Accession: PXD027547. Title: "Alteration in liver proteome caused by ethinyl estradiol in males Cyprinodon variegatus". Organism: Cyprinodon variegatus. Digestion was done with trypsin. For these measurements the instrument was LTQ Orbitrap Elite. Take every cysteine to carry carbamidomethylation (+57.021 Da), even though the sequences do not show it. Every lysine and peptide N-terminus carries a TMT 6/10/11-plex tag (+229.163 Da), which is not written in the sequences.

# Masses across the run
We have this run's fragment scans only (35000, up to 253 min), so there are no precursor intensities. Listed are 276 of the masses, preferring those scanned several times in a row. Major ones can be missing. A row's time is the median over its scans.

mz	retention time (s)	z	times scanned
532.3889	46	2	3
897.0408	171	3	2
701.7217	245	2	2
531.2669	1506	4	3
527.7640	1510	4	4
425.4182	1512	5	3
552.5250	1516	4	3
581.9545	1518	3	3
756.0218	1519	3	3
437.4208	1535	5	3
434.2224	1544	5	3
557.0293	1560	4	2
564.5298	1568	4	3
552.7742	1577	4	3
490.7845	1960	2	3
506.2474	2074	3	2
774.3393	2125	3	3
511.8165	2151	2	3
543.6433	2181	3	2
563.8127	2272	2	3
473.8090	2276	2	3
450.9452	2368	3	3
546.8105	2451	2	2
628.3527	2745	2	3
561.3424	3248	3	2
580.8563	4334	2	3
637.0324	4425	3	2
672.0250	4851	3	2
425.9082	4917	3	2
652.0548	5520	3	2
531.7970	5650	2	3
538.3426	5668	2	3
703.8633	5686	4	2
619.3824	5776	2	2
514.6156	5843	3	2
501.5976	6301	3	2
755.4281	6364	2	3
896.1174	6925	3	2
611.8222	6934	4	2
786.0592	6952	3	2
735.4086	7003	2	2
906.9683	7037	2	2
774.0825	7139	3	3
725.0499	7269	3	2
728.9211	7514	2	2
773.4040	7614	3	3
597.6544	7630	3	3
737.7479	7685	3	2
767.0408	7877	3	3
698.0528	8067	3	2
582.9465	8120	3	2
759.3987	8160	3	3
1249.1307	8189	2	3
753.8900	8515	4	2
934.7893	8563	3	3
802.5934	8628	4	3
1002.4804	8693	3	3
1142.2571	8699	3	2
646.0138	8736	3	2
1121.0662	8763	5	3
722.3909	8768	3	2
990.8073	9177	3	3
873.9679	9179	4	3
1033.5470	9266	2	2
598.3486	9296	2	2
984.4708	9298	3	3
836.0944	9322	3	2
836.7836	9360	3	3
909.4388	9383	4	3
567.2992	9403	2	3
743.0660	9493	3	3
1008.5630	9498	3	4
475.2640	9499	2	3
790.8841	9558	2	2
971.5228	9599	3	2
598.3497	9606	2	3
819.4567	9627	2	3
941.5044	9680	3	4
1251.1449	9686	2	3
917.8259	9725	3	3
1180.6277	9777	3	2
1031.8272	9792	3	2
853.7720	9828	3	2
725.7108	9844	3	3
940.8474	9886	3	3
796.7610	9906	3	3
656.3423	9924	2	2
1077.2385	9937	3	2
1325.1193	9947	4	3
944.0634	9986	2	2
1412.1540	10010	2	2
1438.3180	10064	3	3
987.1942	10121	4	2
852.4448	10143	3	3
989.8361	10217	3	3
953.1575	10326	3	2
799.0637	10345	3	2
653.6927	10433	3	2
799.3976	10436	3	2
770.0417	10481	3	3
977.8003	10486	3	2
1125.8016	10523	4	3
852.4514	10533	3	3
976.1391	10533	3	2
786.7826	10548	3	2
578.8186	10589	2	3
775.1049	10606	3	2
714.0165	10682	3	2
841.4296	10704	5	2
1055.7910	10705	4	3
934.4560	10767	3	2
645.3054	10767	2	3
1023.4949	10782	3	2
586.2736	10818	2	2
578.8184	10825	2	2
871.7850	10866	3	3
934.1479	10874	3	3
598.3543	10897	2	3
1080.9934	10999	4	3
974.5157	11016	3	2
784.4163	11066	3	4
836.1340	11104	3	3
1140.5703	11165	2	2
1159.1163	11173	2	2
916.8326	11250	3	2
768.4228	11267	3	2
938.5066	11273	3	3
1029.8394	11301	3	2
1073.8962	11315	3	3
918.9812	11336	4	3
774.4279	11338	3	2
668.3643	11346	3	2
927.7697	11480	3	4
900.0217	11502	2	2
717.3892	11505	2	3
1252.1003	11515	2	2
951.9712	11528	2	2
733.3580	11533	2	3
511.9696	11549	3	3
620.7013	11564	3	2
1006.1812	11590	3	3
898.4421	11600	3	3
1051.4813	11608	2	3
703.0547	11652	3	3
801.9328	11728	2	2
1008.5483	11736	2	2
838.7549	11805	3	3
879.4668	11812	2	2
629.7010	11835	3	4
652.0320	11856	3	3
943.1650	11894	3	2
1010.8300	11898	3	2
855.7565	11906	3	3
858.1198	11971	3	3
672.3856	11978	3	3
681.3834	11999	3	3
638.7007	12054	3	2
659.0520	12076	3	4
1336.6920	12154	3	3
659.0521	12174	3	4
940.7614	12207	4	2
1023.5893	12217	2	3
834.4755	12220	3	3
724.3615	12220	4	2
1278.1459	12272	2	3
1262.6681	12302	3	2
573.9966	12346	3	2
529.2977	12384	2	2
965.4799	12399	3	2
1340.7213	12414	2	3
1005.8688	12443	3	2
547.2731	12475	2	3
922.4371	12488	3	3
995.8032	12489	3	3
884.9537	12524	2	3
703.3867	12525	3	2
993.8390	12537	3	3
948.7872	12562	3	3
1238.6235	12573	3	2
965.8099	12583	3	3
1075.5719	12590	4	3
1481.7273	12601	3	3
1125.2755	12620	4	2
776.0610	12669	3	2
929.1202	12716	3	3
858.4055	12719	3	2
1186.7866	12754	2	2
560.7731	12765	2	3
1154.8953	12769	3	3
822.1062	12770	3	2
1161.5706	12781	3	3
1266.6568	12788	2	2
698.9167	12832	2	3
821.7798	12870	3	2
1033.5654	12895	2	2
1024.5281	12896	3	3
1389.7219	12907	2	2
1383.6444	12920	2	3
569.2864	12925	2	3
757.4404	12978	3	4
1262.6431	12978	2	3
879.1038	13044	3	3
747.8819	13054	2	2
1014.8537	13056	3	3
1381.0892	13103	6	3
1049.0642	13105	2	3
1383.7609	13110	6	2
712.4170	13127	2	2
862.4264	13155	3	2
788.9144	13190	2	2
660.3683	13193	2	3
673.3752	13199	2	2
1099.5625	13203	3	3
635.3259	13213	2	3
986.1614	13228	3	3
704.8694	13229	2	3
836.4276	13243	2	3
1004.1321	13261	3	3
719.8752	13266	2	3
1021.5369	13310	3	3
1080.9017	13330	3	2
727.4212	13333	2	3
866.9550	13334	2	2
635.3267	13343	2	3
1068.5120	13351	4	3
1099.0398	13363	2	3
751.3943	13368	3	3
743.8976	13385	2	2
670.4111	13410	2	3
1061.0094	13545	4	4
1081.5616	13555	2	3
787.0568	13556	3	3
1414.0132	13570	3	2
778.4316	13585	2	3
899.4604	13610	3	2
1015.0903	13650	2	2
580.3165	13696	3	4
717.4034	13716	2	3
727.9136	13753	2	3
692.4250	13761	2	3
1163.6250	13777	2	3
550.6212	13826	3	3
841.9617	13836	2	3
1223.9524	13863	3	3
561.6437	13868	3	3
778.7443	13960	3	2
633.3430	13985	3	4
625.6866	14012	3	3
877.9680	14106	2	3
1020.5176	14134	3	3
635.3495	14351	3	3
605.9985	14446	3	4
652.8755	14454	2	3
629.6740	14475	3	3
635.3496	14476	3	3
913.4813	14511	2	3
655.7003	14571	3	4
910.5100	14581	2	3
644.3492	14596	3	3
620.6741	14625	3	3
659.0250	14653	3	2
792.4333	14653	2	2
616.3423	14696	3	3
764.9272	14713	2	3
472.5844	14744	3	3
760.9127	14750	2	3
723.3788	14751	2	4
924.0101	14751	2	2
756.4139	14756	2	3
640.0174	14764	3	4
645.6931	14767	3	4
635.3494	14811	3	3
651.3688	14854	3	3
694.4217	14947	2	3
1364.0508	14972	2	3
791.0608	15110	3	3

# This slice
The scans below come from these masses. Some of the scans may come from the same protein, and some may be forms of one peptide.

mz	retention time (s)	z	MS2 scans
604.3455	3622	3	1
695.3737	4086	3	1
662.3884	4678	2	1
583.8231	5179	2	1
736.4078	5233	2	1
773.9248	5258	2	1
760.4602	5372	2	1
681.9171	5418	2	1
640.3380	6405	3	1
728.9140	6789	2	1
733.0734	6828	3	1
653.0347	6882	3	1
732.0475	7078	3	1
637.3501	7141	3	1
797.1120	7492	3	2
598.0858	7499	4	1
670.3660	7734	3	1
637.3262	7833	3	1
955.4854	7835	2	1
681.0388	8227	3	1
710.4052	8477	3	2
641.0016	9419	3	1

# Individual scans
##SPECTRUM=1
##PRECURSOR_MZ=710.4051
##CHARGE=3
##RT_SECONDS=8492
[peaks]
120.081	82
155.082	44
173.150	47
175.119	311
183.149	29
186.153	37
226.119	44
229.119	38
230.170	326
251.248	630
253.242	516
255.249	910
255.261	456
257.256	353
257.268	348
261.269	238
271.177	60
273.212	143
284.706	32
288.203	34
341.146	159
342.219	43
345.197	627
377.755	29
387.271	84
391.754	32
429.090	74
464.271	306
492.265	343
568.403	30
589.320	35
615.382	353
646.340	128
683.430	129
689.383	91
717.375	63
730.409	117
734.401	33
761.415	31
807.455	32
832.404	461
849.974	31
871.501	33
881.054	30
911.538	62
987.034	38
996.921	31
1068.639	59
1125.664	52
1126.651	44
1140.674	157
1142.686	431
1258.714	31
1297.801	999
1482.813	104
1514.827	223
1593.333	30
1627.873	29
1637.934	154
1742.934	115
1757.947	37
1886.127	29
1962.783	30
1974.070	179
Top hit: DFPGADPLKDVEVLR - very high
Source protein: Annexin (A0A3Q2DJ31)
Peaks accounted for:
120.081 → imm(F)
155.082 → PG internal
175.119 → y1
226.119 → PGA internal
229.119 → VE internal
230.170 → whole tag
271.177 → y2-NH3
288.203 → y2
341.146 → PGAD internal
345.197 → b1
387.271 → y3
464.271 → a2
492.265 → b2
568.403 → PLK internal
589.320 → b3
615.382 → y5
646.340 → b4
683.430 → DPLK internal
689.383 → a5
717.375 → b5
730.409 → y6
807.455 → b11++
832.404 → b6
911.538 → PLKDVE internal
1297.801 → y9
1514.827 → b10
1637.934 → y13
1742.934 → b12

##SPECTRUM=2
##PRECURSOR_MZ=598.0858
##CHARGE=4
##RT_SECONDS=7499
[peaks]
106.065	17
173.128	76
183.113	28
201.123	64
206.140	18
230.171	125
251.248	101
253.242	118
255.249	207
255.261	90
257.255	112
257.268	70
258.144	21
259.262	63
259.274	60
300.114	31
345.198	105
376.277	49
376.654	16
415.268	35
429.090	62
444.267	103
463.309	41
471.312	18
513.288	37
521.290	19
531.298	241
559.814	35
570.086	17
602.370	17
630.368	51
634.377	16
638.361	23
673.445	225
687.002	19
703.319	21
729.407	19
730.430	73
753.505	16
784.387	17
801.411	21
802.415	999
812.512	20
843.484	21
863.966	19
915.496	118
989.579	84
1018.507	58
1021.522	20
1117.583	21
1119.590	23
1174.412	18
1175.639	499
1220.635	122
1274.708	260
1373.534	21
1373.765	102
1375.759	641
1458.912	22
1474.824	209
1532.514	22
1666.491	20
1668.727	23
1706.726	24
Top hit: DVSVGDIVTVGECRPLSK - very high
Source protein: Small ribosomal subunit protein uS17 (A0A3Q2CZ94)
Peaks accounted for:
173.128 → VT-CO internal
183.113 → VT-H2O internal
201.123 → VT internal
230.171 → whole tag
258.144 → TVG internal
345.198 → b1
376.277 → y1
444.267 → b2
463.309 → y2
513.288 → b3-H2O
531.298 → b3
559.814 → y7++
602.370 → a4
630.368 → b4
673.445 → y4
729.407 → y11-NH3++
802.415 → b6
812.512 → y5-NH3
915.496 → b7
989.579 → y6
1175.639 → y8
1274.708 → y9
1375.759 → y10
1474.824 → y11

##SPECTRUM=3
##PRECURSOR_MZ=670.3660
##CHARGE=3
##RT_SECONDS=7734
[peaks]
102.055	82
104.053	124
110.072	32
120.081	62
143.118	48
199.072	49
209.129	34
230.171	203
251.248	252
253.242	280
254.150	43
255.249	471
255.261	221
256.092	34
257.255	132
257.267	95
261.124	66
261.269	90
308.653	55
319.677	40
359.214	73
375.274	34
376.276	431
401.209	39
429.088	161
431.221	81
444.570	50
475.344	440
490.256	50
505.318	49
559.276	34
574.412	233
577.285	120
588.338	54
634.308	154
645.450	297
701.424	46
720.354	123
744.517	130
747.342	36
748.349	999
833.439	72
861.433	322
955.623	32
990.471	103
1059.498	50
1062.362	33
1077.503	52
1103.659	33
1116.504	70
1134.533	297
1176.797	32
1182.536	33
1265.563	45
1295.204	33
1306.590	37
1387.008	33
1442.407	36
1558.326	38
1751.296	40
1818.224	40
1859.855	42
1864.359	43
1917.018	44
Top hit: EMSGNLESGMVAVVK - very high
Source protein: Annexin (A0A3Q2DJ31)
Peaks accounted for:
102.055 → imm(E)
104.053 → imm(M)
230.171 → whole tag
359.214 → b1
376.276 → y1
475.344 → y2
490.256 → b2
559.276 → b3-H2O
574.412 → y3
577.285 → b3
634.308 → b4
645.450 → y4
720.354 → a5
744.517 → y5
748.349 → b5
833.439 → a6
861.433 → b6
990.471 → b7
1059.498 → b8-H2O
1077.503 → b8
1134.533 → b9
1265.563 → b10

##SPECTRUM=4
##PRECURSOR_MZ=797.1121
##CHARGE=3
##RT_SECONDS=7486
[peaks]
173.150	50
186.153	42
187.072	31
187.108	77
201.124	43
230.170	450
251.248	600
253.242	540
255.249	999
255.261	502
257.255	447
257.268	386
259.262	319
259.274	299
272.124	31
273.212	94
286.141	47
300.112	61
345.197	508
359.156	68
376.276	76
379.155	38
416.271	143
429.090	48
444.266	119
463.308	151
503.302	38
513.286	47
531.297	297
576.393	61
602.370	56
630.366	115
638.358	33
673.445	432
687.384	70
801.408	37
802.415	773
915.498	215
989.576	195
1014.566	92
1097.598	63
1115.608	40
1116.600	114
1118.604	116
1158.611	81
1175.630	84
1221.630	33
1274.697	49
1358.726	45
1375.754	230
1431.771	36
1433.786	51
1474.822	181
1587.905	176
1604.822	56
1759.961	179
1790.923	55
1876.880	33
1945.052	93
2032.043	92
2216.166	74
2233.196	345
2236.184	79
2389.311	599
Same neutral mass as scan 2, at another charge and at about the same time. The peaks in common include scan 2's b7, y1, y2, y4, y6, y8, y10 and y11.
Top hit: DVSVGDIVTVGECRPLSK - very high
Source protein: Small ribosomal subunit protein uS17 (A0A3Q2CZ94)
Peaks accounted for:
230.170 → whole tag
272.124 → VGD internal
286.141 → GDI internal
345.197 → b1
359.156 → SVGD internal
376.276 → y1
416.271 → a2
444.266 → b2
463.308 → y2
503.302 → a3
513.286 → b3-H2O
531.297 → b3
576.393 → y3
602.370 → a4
630.366 → b4
673.445 → y4
687.384 → b5
802.415 → b6
915.498 → b7
989.576 → y6
1014.566 → b8
1097.598 → b9-H2O
1115.608 → b9
1158.611 → y8-NH3
1175.630 → y8
1358.726 → y10-NH3
1375.754 → y10
1474.822 → y11
1587.905 → y12
1759.961 → y14
2389.311 → precursor

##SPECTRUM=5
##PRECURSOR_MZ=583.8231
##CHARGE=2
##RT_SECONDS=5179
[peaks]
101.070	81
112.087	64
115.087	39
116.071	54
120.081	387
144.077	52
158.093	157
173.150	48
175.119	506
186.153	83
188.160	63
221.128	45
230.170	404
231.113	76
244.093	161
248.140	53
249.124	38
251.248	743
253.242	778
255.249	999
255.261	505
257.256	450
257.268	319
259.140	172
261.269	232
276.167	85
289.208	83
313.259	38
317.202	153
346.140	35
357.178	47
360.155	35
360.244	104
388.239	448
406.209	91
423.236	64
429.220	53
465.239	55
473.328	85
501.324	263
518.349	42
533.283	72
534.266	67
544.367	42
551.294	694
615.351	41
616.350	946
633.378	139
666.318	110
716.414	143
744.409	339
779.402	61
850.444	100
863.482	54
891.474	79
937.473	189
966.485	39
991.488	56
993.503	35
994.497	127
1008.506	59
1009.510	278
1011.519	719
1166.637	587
Top hit: SAIDQFTR - very high
Source protein: Zgc:101858 (A0A3Q2E055)
Peaks accounted for:
101.070 → imm(Q)
112.087 → imm(R-NH3)
120.081 → imm(F)
158.093 → y1-NH3
175.119 → y1
230.170 → whole tag
259.140 → y2-NH3
276.167 → y2
289.208 → a1
317.202 → b1
357.178 → IDQ internal
360.244 → a2
388.239 → b2
406.209 → y3-NH3
423.236 → y3
473.328 → a3
501.324 → b3
533.283 → y4-H2O
534.266 → y4-NH3
551.294 → y4
616.350 → b4
666.318 → y5
716.414 → a5
744.409 → b5
779.402 → y6
850.444 → y7
863.482 → a6
891.474 → b6
1166.637 → precursor

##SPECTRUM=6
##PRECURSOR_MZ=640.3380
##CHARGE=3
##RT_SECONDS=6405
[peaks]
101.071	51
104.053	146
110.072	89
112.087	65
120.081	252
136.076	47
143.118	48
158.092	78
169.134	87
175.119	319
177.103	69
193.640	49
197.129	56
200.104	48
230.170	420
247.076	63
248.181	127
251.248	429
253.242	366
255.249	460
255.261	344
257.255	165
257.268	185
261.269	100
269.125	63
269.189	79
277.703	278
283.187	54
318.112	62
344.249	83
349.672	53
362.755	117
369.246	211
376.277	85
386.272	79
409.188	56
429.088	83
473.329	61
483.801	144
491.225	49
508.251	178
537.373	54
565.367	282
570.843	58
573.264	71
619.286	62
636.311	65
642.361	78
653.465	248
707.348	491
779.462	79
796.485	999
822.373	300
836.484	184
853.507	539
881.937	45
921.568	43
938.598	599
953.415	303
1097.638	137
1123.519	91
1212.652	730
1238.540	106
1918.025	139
Top hit: RPVVDGIMDAQGFER - very high
Source protein: Protein phosphatase 6, regulatory subunit 2b (A0A3Q2CE12)
Peaks accounted for:
101.071 → imm(Q)
104.053 → imm(M)
112.087 → imm(R-NH3)
120.081 → imm(F)
158.092 → y1-NH3
169.134 → PV-CO internal
175.119 → y1
193.640 → b1++
197.129 → PV internal
200.104 → AQ internal
230.170 → whole tag
247.076 → MD internal
283.187 → b3-NH3++
318.112 → MDA internal
386.272 → b1
483.801 → b7++
491.225 → y4-NH3
508.251 → y4
565.367 → b3-NH3
619.286 → y5-NH3
636.311 → y5
707.348 → y6
779.462 → b5-NH3
796.485 → b5
822.373 → y7
836.484 → b6-NH3
853.507 → b6
953.415 → y8
1097.638 → b8
1123.519 → y10
1212.652 → b9
1238.540 → y11

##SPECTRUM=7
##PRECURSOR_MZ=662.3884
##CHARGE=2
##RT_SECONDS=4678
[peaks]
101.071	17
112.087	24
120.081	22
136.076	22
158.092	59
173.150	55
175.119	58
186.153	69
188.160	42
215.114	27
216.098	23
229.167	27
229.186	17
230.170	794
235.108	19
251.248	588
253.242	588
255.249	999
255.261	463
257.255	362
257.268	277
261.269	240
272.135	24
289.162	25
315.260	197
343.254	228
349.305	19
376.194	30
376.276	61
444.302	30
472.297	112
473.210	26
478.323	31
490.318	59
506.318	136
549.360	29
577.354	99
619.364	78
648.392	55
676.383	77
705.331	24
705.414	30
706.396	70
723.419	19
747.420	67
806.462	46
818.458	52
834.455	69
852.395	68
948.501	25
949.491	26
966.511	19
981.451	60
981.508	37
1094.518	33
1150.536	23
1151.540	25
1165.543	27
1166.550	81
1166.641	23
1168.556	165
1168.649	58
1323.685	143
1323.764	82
Top hit: LYAAGENK - very high
Source protein: Annexin (A0A3Q2DJ31)
Peaks accounted for:
136.076 → imm(Y)
230.170 → whole tag
315.260 → a1
343.254 → b1
376.276 → y1
478.323 → a2
490.318 → y2
506.318 → b2
549.360 → a3
577.354 → b3
619.364 → y3
648.392 → b4
676.383 → y4
705.414 → b5
747.420 → y5
806.462 → a6
818.458 → y6
834.455 → b6
948.501 → b7
1323.764 → precursor
Likely interfering peptide: LEFSQNSGGR (2+, m/z 662.35): y1 175.119, y3 289.162, y4 376.194, b2 472.297, y7 705.331, b4 706.396, y8 852.395

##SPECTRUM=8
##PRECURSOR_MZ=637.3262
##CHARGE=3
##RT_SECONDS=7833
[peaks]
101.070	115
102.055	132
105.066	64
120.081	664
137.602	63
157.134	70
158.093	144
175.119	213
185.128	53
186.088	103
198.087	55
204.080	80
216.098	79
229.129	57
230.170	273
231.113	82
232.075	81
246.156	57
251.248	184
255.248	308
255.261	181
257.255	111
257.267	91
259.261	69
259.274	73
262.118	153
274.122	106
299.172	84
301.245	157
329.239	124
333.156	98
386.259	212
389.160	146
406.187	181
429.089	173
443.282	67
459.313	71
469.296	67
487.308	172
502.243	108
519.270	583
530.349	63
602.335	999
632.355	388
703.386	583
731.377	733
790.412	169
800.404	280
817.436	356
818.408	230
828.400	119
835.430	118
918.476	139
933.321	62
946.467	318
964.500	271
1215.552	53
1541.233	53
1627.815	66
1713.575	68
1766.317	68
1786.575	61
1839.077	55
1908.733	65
Top hit: VGTDESQFNAILCAR - very high
Source protein: Annexin (A0A3Q2DJ31)
Peaks accounted for:
101.070 → imm(Q)
102.055 → imm(E)
120.081 → imm(F)
157.134 → AI-CO internal
158.093 → y1-NH3
175.119 → y1
185.128 → AI internal
186.088 → NA internal
198.087 → SQ-H2O internal
204.080 → CA-CO internal
216.098 → SQ internal
229.129 → y2-NH3
230.170 → whole tag
232.075 → CA internal
246.156 → y2
262.118 → FN internal
274.122 → LC internal
299.172 → NAI internal
301.245 → a1
329.239 → b1
333.156 → FNA internal
386.259 → b2
389.160 → y3-NH3
406.187 → y3
459.313 → a3
469.296 → b3-H2O
487.308 → b3
502.243 → y4-NH3
519.270 → y4
602.335 → b4
632.355 → y5
703.386 → y6
731.377 → b5
790.412 → a6
800.404 → b6-H2O
817.436 → y7
818.408 → b6
918.476 → a7
946.467 → b7
964.500 → y8

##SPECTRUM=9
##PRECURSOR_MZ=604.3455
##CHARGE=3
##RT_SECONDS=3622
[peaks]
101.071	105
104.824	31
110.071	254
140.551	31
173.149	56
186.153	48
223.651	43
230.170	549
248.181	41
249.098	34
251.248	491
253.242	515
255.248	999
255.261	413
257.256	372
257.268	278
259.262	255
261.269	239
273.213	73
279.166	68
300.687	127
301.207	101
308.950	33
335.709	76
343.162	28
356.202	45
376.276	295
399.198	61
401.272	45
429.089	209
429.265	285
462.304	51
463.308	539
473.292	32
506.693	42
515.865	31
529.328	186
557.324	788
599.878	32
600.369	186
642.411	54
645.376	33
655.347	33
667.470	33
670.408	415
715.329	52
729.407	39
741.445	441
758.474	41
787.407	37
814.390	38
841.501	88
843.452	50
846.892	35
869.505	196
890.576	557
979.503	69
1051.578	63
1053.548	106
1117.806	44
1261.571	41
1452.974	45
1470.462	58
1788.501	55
Top hit: AQQIAQVNEHSK - very high
Source protein: Desmoglein-2-like (DSG2, A0A3Q2EIL3)
Peaks accounted for:
101.071 → imm(Q)
110.071 → imm(H)
230.170 → whole tag
273.213 → a1
300.687 → y3++
301.207 → b1
343.162 → VNE internal
356.202 → y4-H2O++
376.276 → y1
401.272 → a2
429.265 → b2
463.308 → y2
529.328 → a3
557.324 → b3
600.369 → y3
642.411 → a4
670.408 → b4
729.407 → y4
741.445 → b5
843.452 → y5
869.505 → b6
1053.548 → y7-NH3

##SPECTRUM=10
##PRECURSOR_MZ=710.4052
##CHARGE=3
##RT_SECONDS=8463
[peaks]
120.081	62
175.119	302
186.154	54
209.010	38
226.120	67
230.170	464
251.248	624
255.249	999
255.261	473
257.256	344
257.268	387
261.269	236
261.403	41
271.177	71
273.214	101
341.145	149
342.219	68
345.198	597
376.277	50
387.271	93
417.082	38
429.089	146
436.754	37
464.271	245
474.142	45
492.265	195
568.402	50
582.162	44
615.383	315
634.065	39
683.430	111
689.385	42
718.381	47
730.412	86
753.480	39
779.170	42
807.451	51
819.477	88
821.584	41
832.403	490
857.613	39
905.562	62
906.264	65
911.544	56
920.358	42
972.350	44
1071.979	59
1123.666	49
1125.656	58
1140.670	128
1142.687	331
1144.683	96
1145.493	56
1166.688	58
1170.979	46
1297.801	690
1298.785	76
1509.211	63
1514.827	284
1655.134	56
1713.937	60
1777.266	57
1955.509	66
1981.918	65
The same precursor as scan 1 and at about the same time. Recurring here: that scan's b6, b10, b11++, y1, y3, y5, y6 and y9.
Top hit: DFPGADPLKDVEVLR - very high
Source protein: Annexin (A0A3Q2DJ31)
Peaks accounted for:
120.081 → imm(F)
175.119 → y1
226.120 → PGA internal
230.170 → whole tag
271.177 → y2-NH3
341.145 → PGAD internal
345.198 → b1
387.271 → y3
464.271 → a2
492.265 → b2
568.402 → PLK internal
615.383 → y5
683.430 → DPLK internal
730.412 → y6
807.451 → b11++
819.477 → y13++
832.403 → b6
911.544 → PLKDVE internal
1297.801 → y9
1514.827 → b10

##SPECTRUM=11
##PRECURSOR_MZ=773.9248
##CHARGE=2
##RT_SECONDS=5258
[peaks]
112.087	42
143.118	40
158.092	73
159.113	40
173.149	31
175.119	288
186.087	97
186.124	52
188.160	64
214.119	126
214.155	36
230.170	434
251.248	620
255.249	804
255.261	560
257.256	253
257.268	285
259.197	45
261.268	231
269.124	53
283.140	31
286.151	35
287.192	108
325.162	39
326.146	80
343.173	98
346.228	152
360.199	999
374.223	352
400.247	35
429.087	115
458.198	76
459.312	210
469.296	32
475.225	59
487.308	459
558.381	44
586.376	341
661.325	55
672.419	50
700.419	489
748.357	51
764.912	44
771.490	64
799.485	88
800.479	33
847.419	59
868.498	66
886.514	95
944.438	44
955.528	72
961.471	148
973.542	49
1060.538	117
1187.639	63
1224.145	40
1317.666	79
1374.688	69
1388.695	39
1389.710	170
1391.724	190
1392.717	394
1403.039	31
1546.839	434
Top hit: GSIVNVSSVN(+0.98)GQR - very high
Source protein: Zgc:101858 (A0A3Q2E055)
Peaks accounted for:
112.087 → imm(R-NH3)
158.092 → y1-NH3
175.119 → y1
186.087 → GQ internal
186.124 → VN-CO internal
214.119 → VN internal
230.170 → whole tag
259.197 → a1
286.151 → y2-NH3
287.192 → b1
343.173 → y3-NH3
346.228 → a2
360.199 → y3
374.223 → b2
458.198 → y4-NH3
459.312 → a3
469.296 → b3-H2O
475.225 → y4
487.308 → b3
558.381 → a4
586.376 → b4
661.325 → y6
672.419 → a5
700.419 → b5
748.357 → y7
764.912 → precursor-H2O++
771.490 → a6
799.485 → b6
847.419 → y8
886.514 → b7
944.438 → y9-NH3
961.471 → y9
973.542 → b8
1060.538 → y10
1187.639 → b10
1546.839 → precursor

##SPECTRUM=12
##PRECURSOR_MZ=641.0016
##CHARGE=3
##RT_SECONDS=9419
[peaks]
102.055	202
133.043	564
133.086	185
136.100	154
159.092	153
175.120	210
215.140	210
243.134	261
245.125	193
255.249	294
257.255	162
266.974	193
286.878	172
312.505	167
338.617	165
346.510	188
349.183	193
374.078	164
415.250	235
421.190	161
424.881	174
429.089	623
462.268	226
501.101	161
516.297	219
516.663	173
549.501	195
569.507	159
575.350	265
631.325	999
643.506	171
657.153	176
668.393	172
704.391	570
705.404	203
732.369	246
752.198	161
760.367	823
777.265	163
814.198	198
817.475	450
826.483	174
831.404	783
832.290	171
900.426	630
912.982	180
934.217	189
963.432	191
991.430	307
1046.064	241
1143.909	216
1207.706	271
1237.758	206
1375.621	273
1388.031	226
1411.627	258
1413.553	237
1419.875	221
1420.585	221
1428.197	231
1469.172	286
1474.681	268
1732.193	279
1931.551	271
Top hit: GAGTDEACLIEILSSR - very high
Source protein: Annexin (A0A3Q2DJ31)
Peaks accounted for:
102.055 → imm(E)
133.043 → imm(C(cam))
175.120 → y1
245.125 → y2-NH3
349.183 → y3
415.250 → b3
462.268 → y4
516.297 → b4
575.350 → y5
631.325 → b5
704.391 → y6
732.369 → a6
760.367 → b6
817.475 → y7
831.404 → b7
991.430 → b8

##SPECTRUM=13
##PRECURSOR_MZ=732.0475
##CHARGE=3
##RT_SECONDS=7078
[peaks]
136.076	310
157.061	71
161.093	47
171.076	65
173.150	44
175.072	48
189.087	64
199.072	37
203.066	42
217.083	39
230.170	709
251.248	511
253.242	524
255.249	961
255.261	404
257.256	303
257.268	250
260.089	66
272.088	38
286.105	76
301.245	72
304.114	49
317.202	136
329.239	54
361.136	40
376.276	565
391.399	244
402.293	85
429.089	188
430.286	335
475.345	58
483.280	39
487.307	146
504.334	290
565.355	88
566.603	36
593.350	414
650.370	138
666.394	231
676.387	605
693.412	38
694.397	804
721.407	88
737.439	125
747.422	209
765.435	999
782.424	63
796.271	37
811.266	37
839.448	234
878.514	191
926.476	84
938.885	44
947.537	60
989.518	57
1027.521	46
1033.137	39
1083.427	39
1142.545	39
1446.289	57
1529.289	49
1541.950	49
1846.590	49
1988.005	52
Top hit: SLYTAISSDTSGDYQK - very high
Source protein: Annexin (A0A3Q2DJ31)
Peaks accounted for:
136.076 → imm(Y)
157.061 → SS-H2O internal
161.093 → TS-CO internal
171.076 → TS-H2O internal
175.072 → SS internal
189.087 → TS internal
199.072 → DT-H2O internal
203.066 → SD internal
217.083 → DT internal
230.170 → whole tag
260.089 → SGD internal
286.105 → SDT-H2O internal
304.114 → SDT internal
317.202 → b1
361.136 → DTSG internal
376.276 → y1
402.293 → a2
430.286 → b2
487.307 → y2-NH3
504.334 → y2
565.355 → a3
593.350 → b3
650.370 → y3-NH3
676.387 → b4-H2O
694.397 → b4
737.439 → a5
747.422 → b5-H2O
765.435 → b5
782.424 → y4
839.448 → y5
878.514 → b6
926.476 → y6
947.537 → b7-H2O
1027.521 → y7
1142.545 → y8

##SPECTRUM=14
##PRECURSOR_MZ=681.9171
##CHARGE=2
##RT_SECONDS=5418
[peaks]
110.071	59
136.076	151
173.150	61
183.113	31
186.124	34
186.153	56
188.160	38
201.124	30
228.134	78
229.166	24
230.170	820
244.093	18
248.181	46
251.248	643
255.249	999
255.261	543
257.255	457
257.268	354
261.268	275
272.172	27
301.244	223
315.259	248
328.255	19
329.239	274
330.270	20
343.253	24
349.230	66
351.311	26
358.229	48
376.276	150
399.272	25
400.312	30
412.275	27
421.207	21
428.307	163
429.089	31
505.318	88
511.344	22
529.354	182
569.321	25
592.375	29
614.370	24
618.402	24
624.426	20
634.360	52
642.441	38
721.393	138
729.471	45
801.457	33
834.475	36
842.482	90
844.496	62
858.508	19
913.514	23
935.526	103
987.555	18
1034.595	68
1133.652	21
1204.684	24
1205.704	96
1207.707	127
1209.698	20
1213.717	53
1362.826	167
Top hit: VVTISEEK - very high
Source protein: Desmoglein-2-like (DSG2, A0A3Q2EIL3)
Peaks accounted for:
230.170 → whole tag
301.244 → a1
329.239 → b1
376.276 → y1
400.312 → a2
428.307 → b2
505.318 → y2
511.344 → b3-H2O
529.354 → b3
624.426 → b4-H2O
634.360 → y3
642.441 → b4
721.393 → y4
729.471 → b5
834.475 → y5
858.508 → b6
935.526 → y6
987.555 → b7
1034.595 → y7
1362.826 → precursor

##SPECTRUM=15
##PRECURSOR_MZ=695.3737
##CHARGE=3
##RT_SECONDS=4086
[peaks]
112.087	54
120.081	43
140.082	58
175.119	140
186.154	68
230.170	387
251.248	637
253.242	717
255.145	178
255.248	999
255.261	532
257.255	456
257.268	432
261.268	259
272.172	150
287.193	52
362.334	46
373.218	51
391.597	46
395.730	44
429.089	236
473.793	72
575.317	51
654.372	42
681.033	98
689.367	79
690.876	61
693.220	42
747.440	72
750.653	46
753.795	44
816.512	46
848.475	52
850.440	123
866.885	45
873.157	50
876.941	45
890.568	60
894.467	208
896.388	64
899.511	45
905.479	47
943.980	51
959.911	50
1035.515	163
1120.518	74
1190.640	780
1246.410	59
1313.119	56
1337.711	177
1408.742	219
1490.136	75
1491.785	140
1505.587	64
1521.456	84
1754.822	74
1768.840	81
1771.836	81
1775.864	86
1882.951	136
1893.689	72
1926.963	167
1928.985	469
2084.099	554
Top hit: GSAGSKEDFATTTTPR - very high
Source protein: Desmoglein-2-like (DSG2, A0A3Q2EIL3)
Peaks accounted for:
112.087 → imm(R-NH3)
120.081 → imm(F)
175.119 → y1
230.170 → whole tag
255.145 → y2-NH3
272.172 → y2
287.193 → b1
373.218 → y3
473.793 → b6++
575.317 → y5
689.367 → precursor-H2O+++
894.467 → y8
1120.518 → y10-H2O
1190.640 → b8
1337.711 → b9
1408.742 → b10
1491.785 → b11-H2O
2084.099 → precursor

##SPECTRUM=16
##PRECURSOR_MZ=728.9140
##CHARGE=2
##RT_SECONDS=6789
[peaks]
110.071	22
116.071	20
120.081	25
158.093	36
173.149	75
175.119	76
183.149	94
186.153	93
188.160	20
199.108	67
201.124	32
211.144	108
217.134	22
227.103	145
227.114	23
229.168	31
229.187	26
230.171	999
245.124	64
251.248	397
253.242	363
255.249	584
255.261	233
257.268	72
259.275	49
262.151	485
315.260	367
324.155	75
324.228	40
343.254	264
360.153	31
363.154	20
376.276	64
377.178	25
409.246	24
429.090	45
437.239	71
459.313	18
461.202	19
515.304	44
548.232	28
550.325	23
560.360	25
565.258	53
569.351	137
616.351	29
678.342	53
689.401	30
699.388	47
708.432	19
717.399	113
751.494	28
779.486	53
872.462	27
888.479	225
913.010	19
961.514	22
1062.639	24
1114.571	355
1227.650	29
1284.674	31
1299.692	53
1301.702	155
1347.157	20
Top hit: LPEPIISTDSR - very high
Source protein: Metalloendopeptidase (A0A3Q2FRG9)
Peaks accounted for:
158.093 → y1-NH3
175.119 → y1
230.171 → whole tag
245.124 → y2-NH3
262.151 → y2
315.260 → a1
324.155 → PEP internal
324.228 → PII internal
343.254 → b1
360.153 → y3-NH3
377.178 → y3
437.239 → PEPI internal
461.202 → y4-NH3
548.232 → y5-NH3
550.325 → PEPII internal
565.258 → y5
569.351 → b3
678.342 → y6
751.494 → a5
779.486 → b5
888.479 → y8
1062.639 → b8-H2O
1114.571 → y10

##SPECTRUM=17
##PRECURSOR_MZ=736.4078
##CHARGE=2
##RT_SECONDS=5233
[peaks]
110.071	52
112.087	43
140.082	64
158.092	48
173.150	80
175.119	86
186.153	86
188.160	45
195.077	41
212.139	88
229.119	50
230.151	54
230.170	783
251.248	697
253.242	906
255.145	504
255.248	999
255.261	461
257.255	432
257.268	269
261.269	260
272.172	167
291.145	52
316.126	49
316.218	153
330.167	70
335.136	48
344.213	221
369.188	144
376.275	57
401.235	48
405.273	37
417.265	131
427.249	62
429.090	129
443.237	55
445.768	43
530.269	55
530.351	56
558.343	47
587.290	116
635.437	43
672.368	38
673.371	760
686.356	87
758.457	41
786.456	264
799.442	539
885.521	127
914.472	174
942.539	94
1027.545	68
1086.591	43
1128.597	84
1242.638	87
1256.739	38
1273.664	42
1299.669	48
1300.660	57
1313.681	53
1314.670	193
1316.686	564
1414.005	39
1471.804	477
Top hit: NTIDLVGSGNPR - very high
Source protein: Protein phosphatase 6, regulatory subunit 2b (A0A3Q2CE12)
Peaks accounted for:
112.087 → imm(R-NH3)
158.092 → y1-NH3
175.119 → y1
230.170 → whole tag
255.145 → y2-NH3
272.172 → y2
316.126 → GSGN internal
316.218 → a1
330.167 → TID internal
344.213 → b1
369.188 → y3-NH3
417.265 → a2
427.249 → b2-H2O
443.237 → y4
530.269 → y5
530.351 → a3
558.343 → b3
587.290 → y6
673.371 → b4
686.356 → y7
758.457 → a5
786.456 → b5
799.442 → y8
885.521 → b6
914.472 → y9
942.539 → b7
1027.545 → y10
1086.591 → b9
1128.597 → y11
1471.804 → precursor

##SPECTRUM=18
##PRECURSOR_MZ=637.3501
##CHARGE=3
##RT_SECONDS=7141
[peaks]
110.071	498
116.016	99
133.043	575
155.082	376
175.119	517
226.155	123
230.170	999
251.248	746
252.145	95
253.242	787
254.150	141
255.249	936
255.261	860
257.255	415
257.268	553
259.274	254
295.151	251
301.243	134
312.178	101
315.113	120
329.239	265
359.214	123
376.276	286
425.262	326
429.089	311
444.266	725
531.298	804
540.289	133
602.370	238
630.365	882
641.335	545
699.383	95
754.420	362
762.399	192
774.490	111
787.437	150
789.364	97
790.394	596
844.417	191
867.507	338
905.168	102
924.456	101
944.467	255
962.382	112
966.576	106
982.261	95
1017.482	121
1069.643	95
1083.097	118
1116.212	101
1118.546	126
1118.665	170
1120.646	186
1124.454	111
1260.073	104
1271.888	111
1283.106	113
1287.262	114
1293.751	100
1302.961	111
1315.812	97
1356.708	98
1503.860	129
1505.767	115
Top hit: VN(+0.98)SVCPGVIITDIHR - very high
Source protein: Zgc:101858 (A0A3Q2E055)
Peaks accounted for:
110.071 → imm(H)
133.043 → imm(C(cam))
175.119 → y1
230.170 → whole tag
254.150 → PGV internal
295.151 → y2-NH3
301.243 → a1
312.178 → y2
315.113 → CPG internal
329.239 → b1
425.262 → y3
444.266 → b2
531.298 → b3
540.289 → y4
602.370 → a4
630.365 → b4
641.335 → y5
754.420 → y6
762.399 → a5
790.394 → b5
867.507 → y7
944.467 → b7
966.576 → y8
1120.646 → y10

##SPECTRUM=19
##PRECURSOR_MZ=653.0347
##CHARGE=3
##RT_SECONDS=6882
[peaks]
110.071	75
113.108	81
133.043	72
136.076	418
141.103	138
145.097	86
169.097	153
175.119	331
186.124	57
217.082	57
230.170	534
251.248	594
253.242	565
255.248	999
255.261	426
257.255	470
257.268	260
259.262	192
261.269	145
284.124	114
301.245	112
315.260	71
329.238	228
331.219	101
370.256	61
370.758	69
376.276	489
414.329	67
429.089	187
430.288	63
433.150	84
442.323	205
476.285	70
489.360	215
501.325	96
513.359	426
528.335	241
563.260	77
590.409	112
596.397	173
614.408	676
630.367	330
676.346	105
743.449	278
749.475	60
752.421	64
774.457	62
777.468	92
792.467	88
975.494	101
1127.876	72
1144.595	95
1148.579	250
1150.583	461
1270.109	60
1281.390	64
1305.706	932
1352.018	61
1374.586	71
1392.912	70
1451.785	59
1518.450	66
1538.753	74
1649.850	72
Top hit: VIATYTATDSDTLK - very high
Source protein: Desmoglein-2-like (DSG2, A0A3Q2EIL3)
Peaks accounted for:
136.076 → imm(Y)
230.170 → whole tag
301.245 → a1
329.238 → b1
376.276 → y1
414.329 → a2
442.323 → b2
489.360 → y2
513.359 → b3
590.409 → y3
596.397 → b4-H2O
614.408 → b4
749.475 → a5
774.457 → y5-H2O
777.468 → b5
792.467 → y5

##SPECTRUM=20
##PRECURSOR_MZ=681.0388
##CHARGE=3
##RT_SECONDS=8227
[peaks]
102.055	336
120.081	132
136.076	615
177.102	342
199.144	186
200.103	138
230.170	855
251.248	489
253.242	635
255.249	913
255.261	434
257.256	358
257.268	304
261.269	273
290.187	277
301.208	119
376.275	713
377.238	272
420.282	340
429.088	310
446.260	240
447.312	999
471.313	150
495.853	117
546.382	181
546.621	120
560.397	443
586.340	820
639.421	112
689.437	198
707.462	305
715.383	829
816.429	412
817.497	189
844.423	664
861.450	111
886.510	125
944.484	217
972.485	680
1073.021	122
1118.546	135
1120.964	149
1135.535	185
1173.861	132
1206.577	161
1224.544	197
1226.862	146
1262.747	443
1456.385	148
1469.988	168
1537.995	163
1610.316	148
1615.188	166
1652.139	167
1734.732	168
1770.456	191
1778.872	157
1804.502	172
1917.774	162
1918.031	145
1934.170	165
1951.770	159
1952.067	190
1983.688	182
Top hit: AGLDEEQYAQFIAK - very high
Source protein: Zgc:101858 (A0A3Q2E055)
Peaks accounted for:
102.055 → imm(E)
120.081 → imm(F)
136.076 → imm(Y)
230.170 → whole tag
301.208 → b1
376.275 → y1
447.312 → y2
471.313 → b3
560.397 → y3
586.340 → b4
707.462 → y4
715.383 → b5
816.429 → a6
844.423 → b6
944.484 → a7
972.485 → b7
1135.535 → b8
1206.577 → b9

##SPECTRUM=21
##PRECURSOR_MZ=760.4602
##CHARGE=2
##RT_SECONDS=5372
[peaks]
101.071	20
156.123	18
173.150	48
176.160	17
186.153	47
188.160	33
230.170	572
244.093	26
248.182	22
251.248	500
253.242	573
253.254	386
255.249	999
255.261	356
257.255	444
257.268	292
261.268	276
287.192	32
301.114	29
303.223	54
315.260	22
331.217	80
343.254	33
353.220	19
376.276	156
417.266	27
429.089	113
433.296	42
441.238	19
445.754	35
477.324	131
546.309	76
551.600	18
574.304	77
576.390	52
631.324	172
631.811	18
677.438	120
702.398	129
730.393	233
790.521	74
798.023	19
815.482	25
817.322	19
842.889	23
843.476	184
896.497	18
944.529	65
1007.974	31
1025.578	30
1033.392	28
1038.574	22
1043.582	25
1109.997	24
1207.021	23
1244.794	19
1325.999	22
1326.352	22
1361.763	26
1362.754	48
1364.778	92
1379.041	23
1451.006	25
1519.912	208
Top hit: TNEGVITVTK - very high
Source protein: Desmoglein-2-like (DSG2, A0A3Q2EIL3)
Peaks accounted for:
230.170 → whole tag
301.114 → NEG internal
303.223 → a1
331.217 → b1
376.276 → y1
417.266 → a2
477.324 → y2
546.309 → a3
574.304 → b3
576.390 → y3
631.324 → b4
677.438 → y4
702.398 → a5
730.393 → b5
790.521 → y5
815.482 → a6
843.476 → b6
944.529 → b7
1025.578 → b8-H2O
1043.582 → b8
1519.912 → precursor

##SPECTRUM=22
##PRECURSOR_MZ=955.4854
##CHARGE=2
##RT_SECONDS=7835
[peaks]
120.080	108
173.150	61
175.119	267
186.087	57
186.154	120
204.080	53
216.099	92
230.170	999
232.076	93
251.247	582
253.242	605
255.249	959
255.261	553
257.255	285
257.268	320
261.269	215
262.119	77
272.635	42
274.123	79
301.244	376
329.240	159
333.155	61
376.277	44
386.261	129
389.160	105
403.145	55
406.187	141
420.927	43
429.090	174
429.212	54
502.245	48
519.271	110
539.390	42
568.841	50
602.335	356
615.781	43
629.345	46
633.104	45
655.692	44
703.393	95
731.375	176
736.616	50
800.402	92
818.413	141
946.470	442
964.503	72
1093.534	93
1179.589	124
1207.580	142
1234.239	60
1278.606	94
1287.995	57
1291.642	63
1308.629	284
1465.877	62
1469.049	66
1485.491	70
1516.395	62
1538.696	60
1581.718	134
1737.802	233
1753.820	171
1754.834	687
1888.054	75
Same neutral mass as scan 8, at another charge and at about the same time. The peaks in common include that scan's b5, b6, b7, y1, y3, y4, y6 and y8.
Top hit: VGTDESQFNAILCAR - very high
Source protein: Annexin (A0A3Q2DJ31)
Peaks accounted for:
120.080 → imm(F)
175.119 → y1
230.170 → whole tag
301.244 → a1
329.240 → b1
333.155 → FNA internal
386.261 → b2
389.160 → y3-NH3
403.145 → GTDE internal
406.187 → y3
502.245 → y4-NH3
519.271 → y4
602.335 → b4
703.393 → y6
731.375 → b5
800.402 → b6-H2O
818.413 → b6
946.470 → b7
964.503 → y8
1093.534 → b8
1179.589 → y10
1207.580 → b9
1278.606 → b10
1308.629 → y11
1581.718 → y14

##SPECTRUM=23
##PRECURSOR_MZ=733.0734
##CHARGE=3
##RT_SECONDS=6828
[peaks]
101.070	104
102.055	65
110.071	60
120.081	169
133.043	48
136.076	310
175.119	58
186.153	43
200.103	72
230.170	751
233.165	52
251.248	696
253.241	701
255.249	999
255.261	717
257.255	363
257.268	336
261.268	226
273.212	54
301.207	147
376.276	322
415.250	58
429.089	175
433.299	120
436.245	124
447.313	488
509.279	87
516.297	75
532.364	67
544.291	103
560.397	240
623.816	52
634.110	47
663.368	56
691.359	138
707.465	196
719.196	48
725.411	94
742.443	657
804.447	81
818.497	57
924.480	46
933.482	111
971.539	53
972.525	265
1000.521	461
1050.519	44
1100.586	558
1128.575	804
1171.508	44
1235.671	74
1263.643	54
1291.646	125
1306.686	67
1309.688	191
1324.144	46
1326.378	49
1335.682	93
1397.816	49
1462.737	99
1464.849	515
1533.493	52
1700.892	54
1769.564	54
Against scan 20, the neutral mass is about 156.10 Da heavier. The peaks in common include scan 20's y1, y2, y3 and y4. Moved by the same mass: that scan's b4 to 742.443 (b5 here), b6 to 1000.521 (b7 here), b7 to 1128.575 (b8 here), b8 to 1291.646 (b9 here).
Top hit: RAGLDEEQYAQFIAK - very high
Source protein: Zgc:101858 (A0A3Q2E055)
Peaks accounted for:
101.070 → imm(Q)
102.055 → imm(E)
120.081 → imm(F)
136.076 → imm(Y)
230.170 → whole tag
376.276 → y1
436.245 → b6++
447.313 → y2
560.397 → y3
707.465 → y4
725.411 → b5-NH3
742.443 → b5
818.497 → y5-NH3
972.525 → a7
1000.521 → b7
1100.586 → a8
1128.575 → b8
1291.646 → b9
1309.688 → y9-NH3

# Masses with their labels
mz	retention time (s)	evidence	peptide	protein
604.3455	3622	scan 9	AQQIAQVNEHSK	DSG2
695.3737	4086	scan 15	GSAGSKEDFATTTTPR	DSG2
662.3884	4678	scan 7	LYAAGENK	Annexin (A0A3Q2DJ31)
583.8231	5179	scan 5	SAIDQFTR	Zgc:101858 (A0A3Q2E055)
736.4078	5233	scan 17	NTIDLVGSGNPR	Protein phosphatase 6, regulatory subunit 2b (A0A3Q2CE12)
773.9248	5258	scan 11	GSIVNVSSVN(+0.98)GQR	Zgc:101858 (A0A3Q2E055)
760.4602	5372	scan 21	TNEGVITVTK	DSG2
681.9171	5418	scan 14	VVTISEEK	DSG2
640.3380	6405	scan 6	RPVVDGIMDAQGFER	Protein phosphatase 6, regulatory subunit 2b (A0A3Q2CE12)
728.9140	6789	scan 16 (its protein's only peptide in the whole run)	LPEPIISTDSR	Metalloendopeptidase (A0A3Q2FRG9) (rests on one peptide)
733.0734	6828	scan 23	RAGLDEEQYAQFIAK	Zgc:101858 (A0A3Q2E055)
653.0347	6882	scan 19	VIATYTATDSDTLK	DSG2
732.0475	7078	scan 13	SLYTAISSDTSGDYQK	Annexin (A0A3Q2DJ31)
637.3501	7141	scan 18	VN(+0.98)SVCPGVIITDIHR	Zgc:101858 (A0A3Q2E055)
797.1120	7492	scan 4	DVSVGDIVTVGECRPLSK	Small ribosomal subunit protein uS17 (A0A3Q2CZ94)
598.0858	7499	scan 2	DVSVGDIVTVGECRPLSK	Small ribosomal subunit protein uS17 (A0A3Q2CZ94)
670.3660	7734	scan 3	EMSGNLESGMVAVVK	Annexin (A0A3Q2DJ31)
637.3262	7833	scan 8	VGTDESQFNAILCAR	Annexin (A0A3Q2DJ31)
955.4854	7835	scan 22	VGTDESQFNAILCAR	Annexin (A0A3Q2DJ31)
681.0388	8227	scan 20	AGLDEEQYAQFIAK	Zgc:101858 (A0A3Q2E055)
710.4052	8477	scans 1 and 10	DFPGADPLKDVEVLR	Annexin (A0A3Q2DJ31)
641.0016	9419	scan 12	GAGTDEACLIEILSSR	Annexin (A0A3Q2DJ31)

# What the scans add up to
- Scans 1, 3, 7, 8, 10, 12, 13 and 22: 6 peptides of Annexin (A0A3Q2DJ31). These scans cover residues 193-207, 284-299, 361-383, 410-424 and 477-492 of its 502 residues.
- Scans 5, 11, 18, 20 and 23: 5 peptides of Zgc:101858 (A0A3Q2E055). These scans cover residues 143-155, 168-175 and 188-217 of its 265 residues.
- Scans 6 and 17: 2 peptides of Protein phosphatase 6, regulatory subunit 2b (A0A3Q2CE12). These scans cover residues 280-294 and 539-550 of its 934 residues.
- Scans 9, 14, 15, 19 and 21: 5 peptides of Desmoglein-2-like (DSG2, A0A3Q2EIL3). These scans cover residues 144-155, 309-318, 378-385, 393-406 and 1053-1068 of its 1093 residues.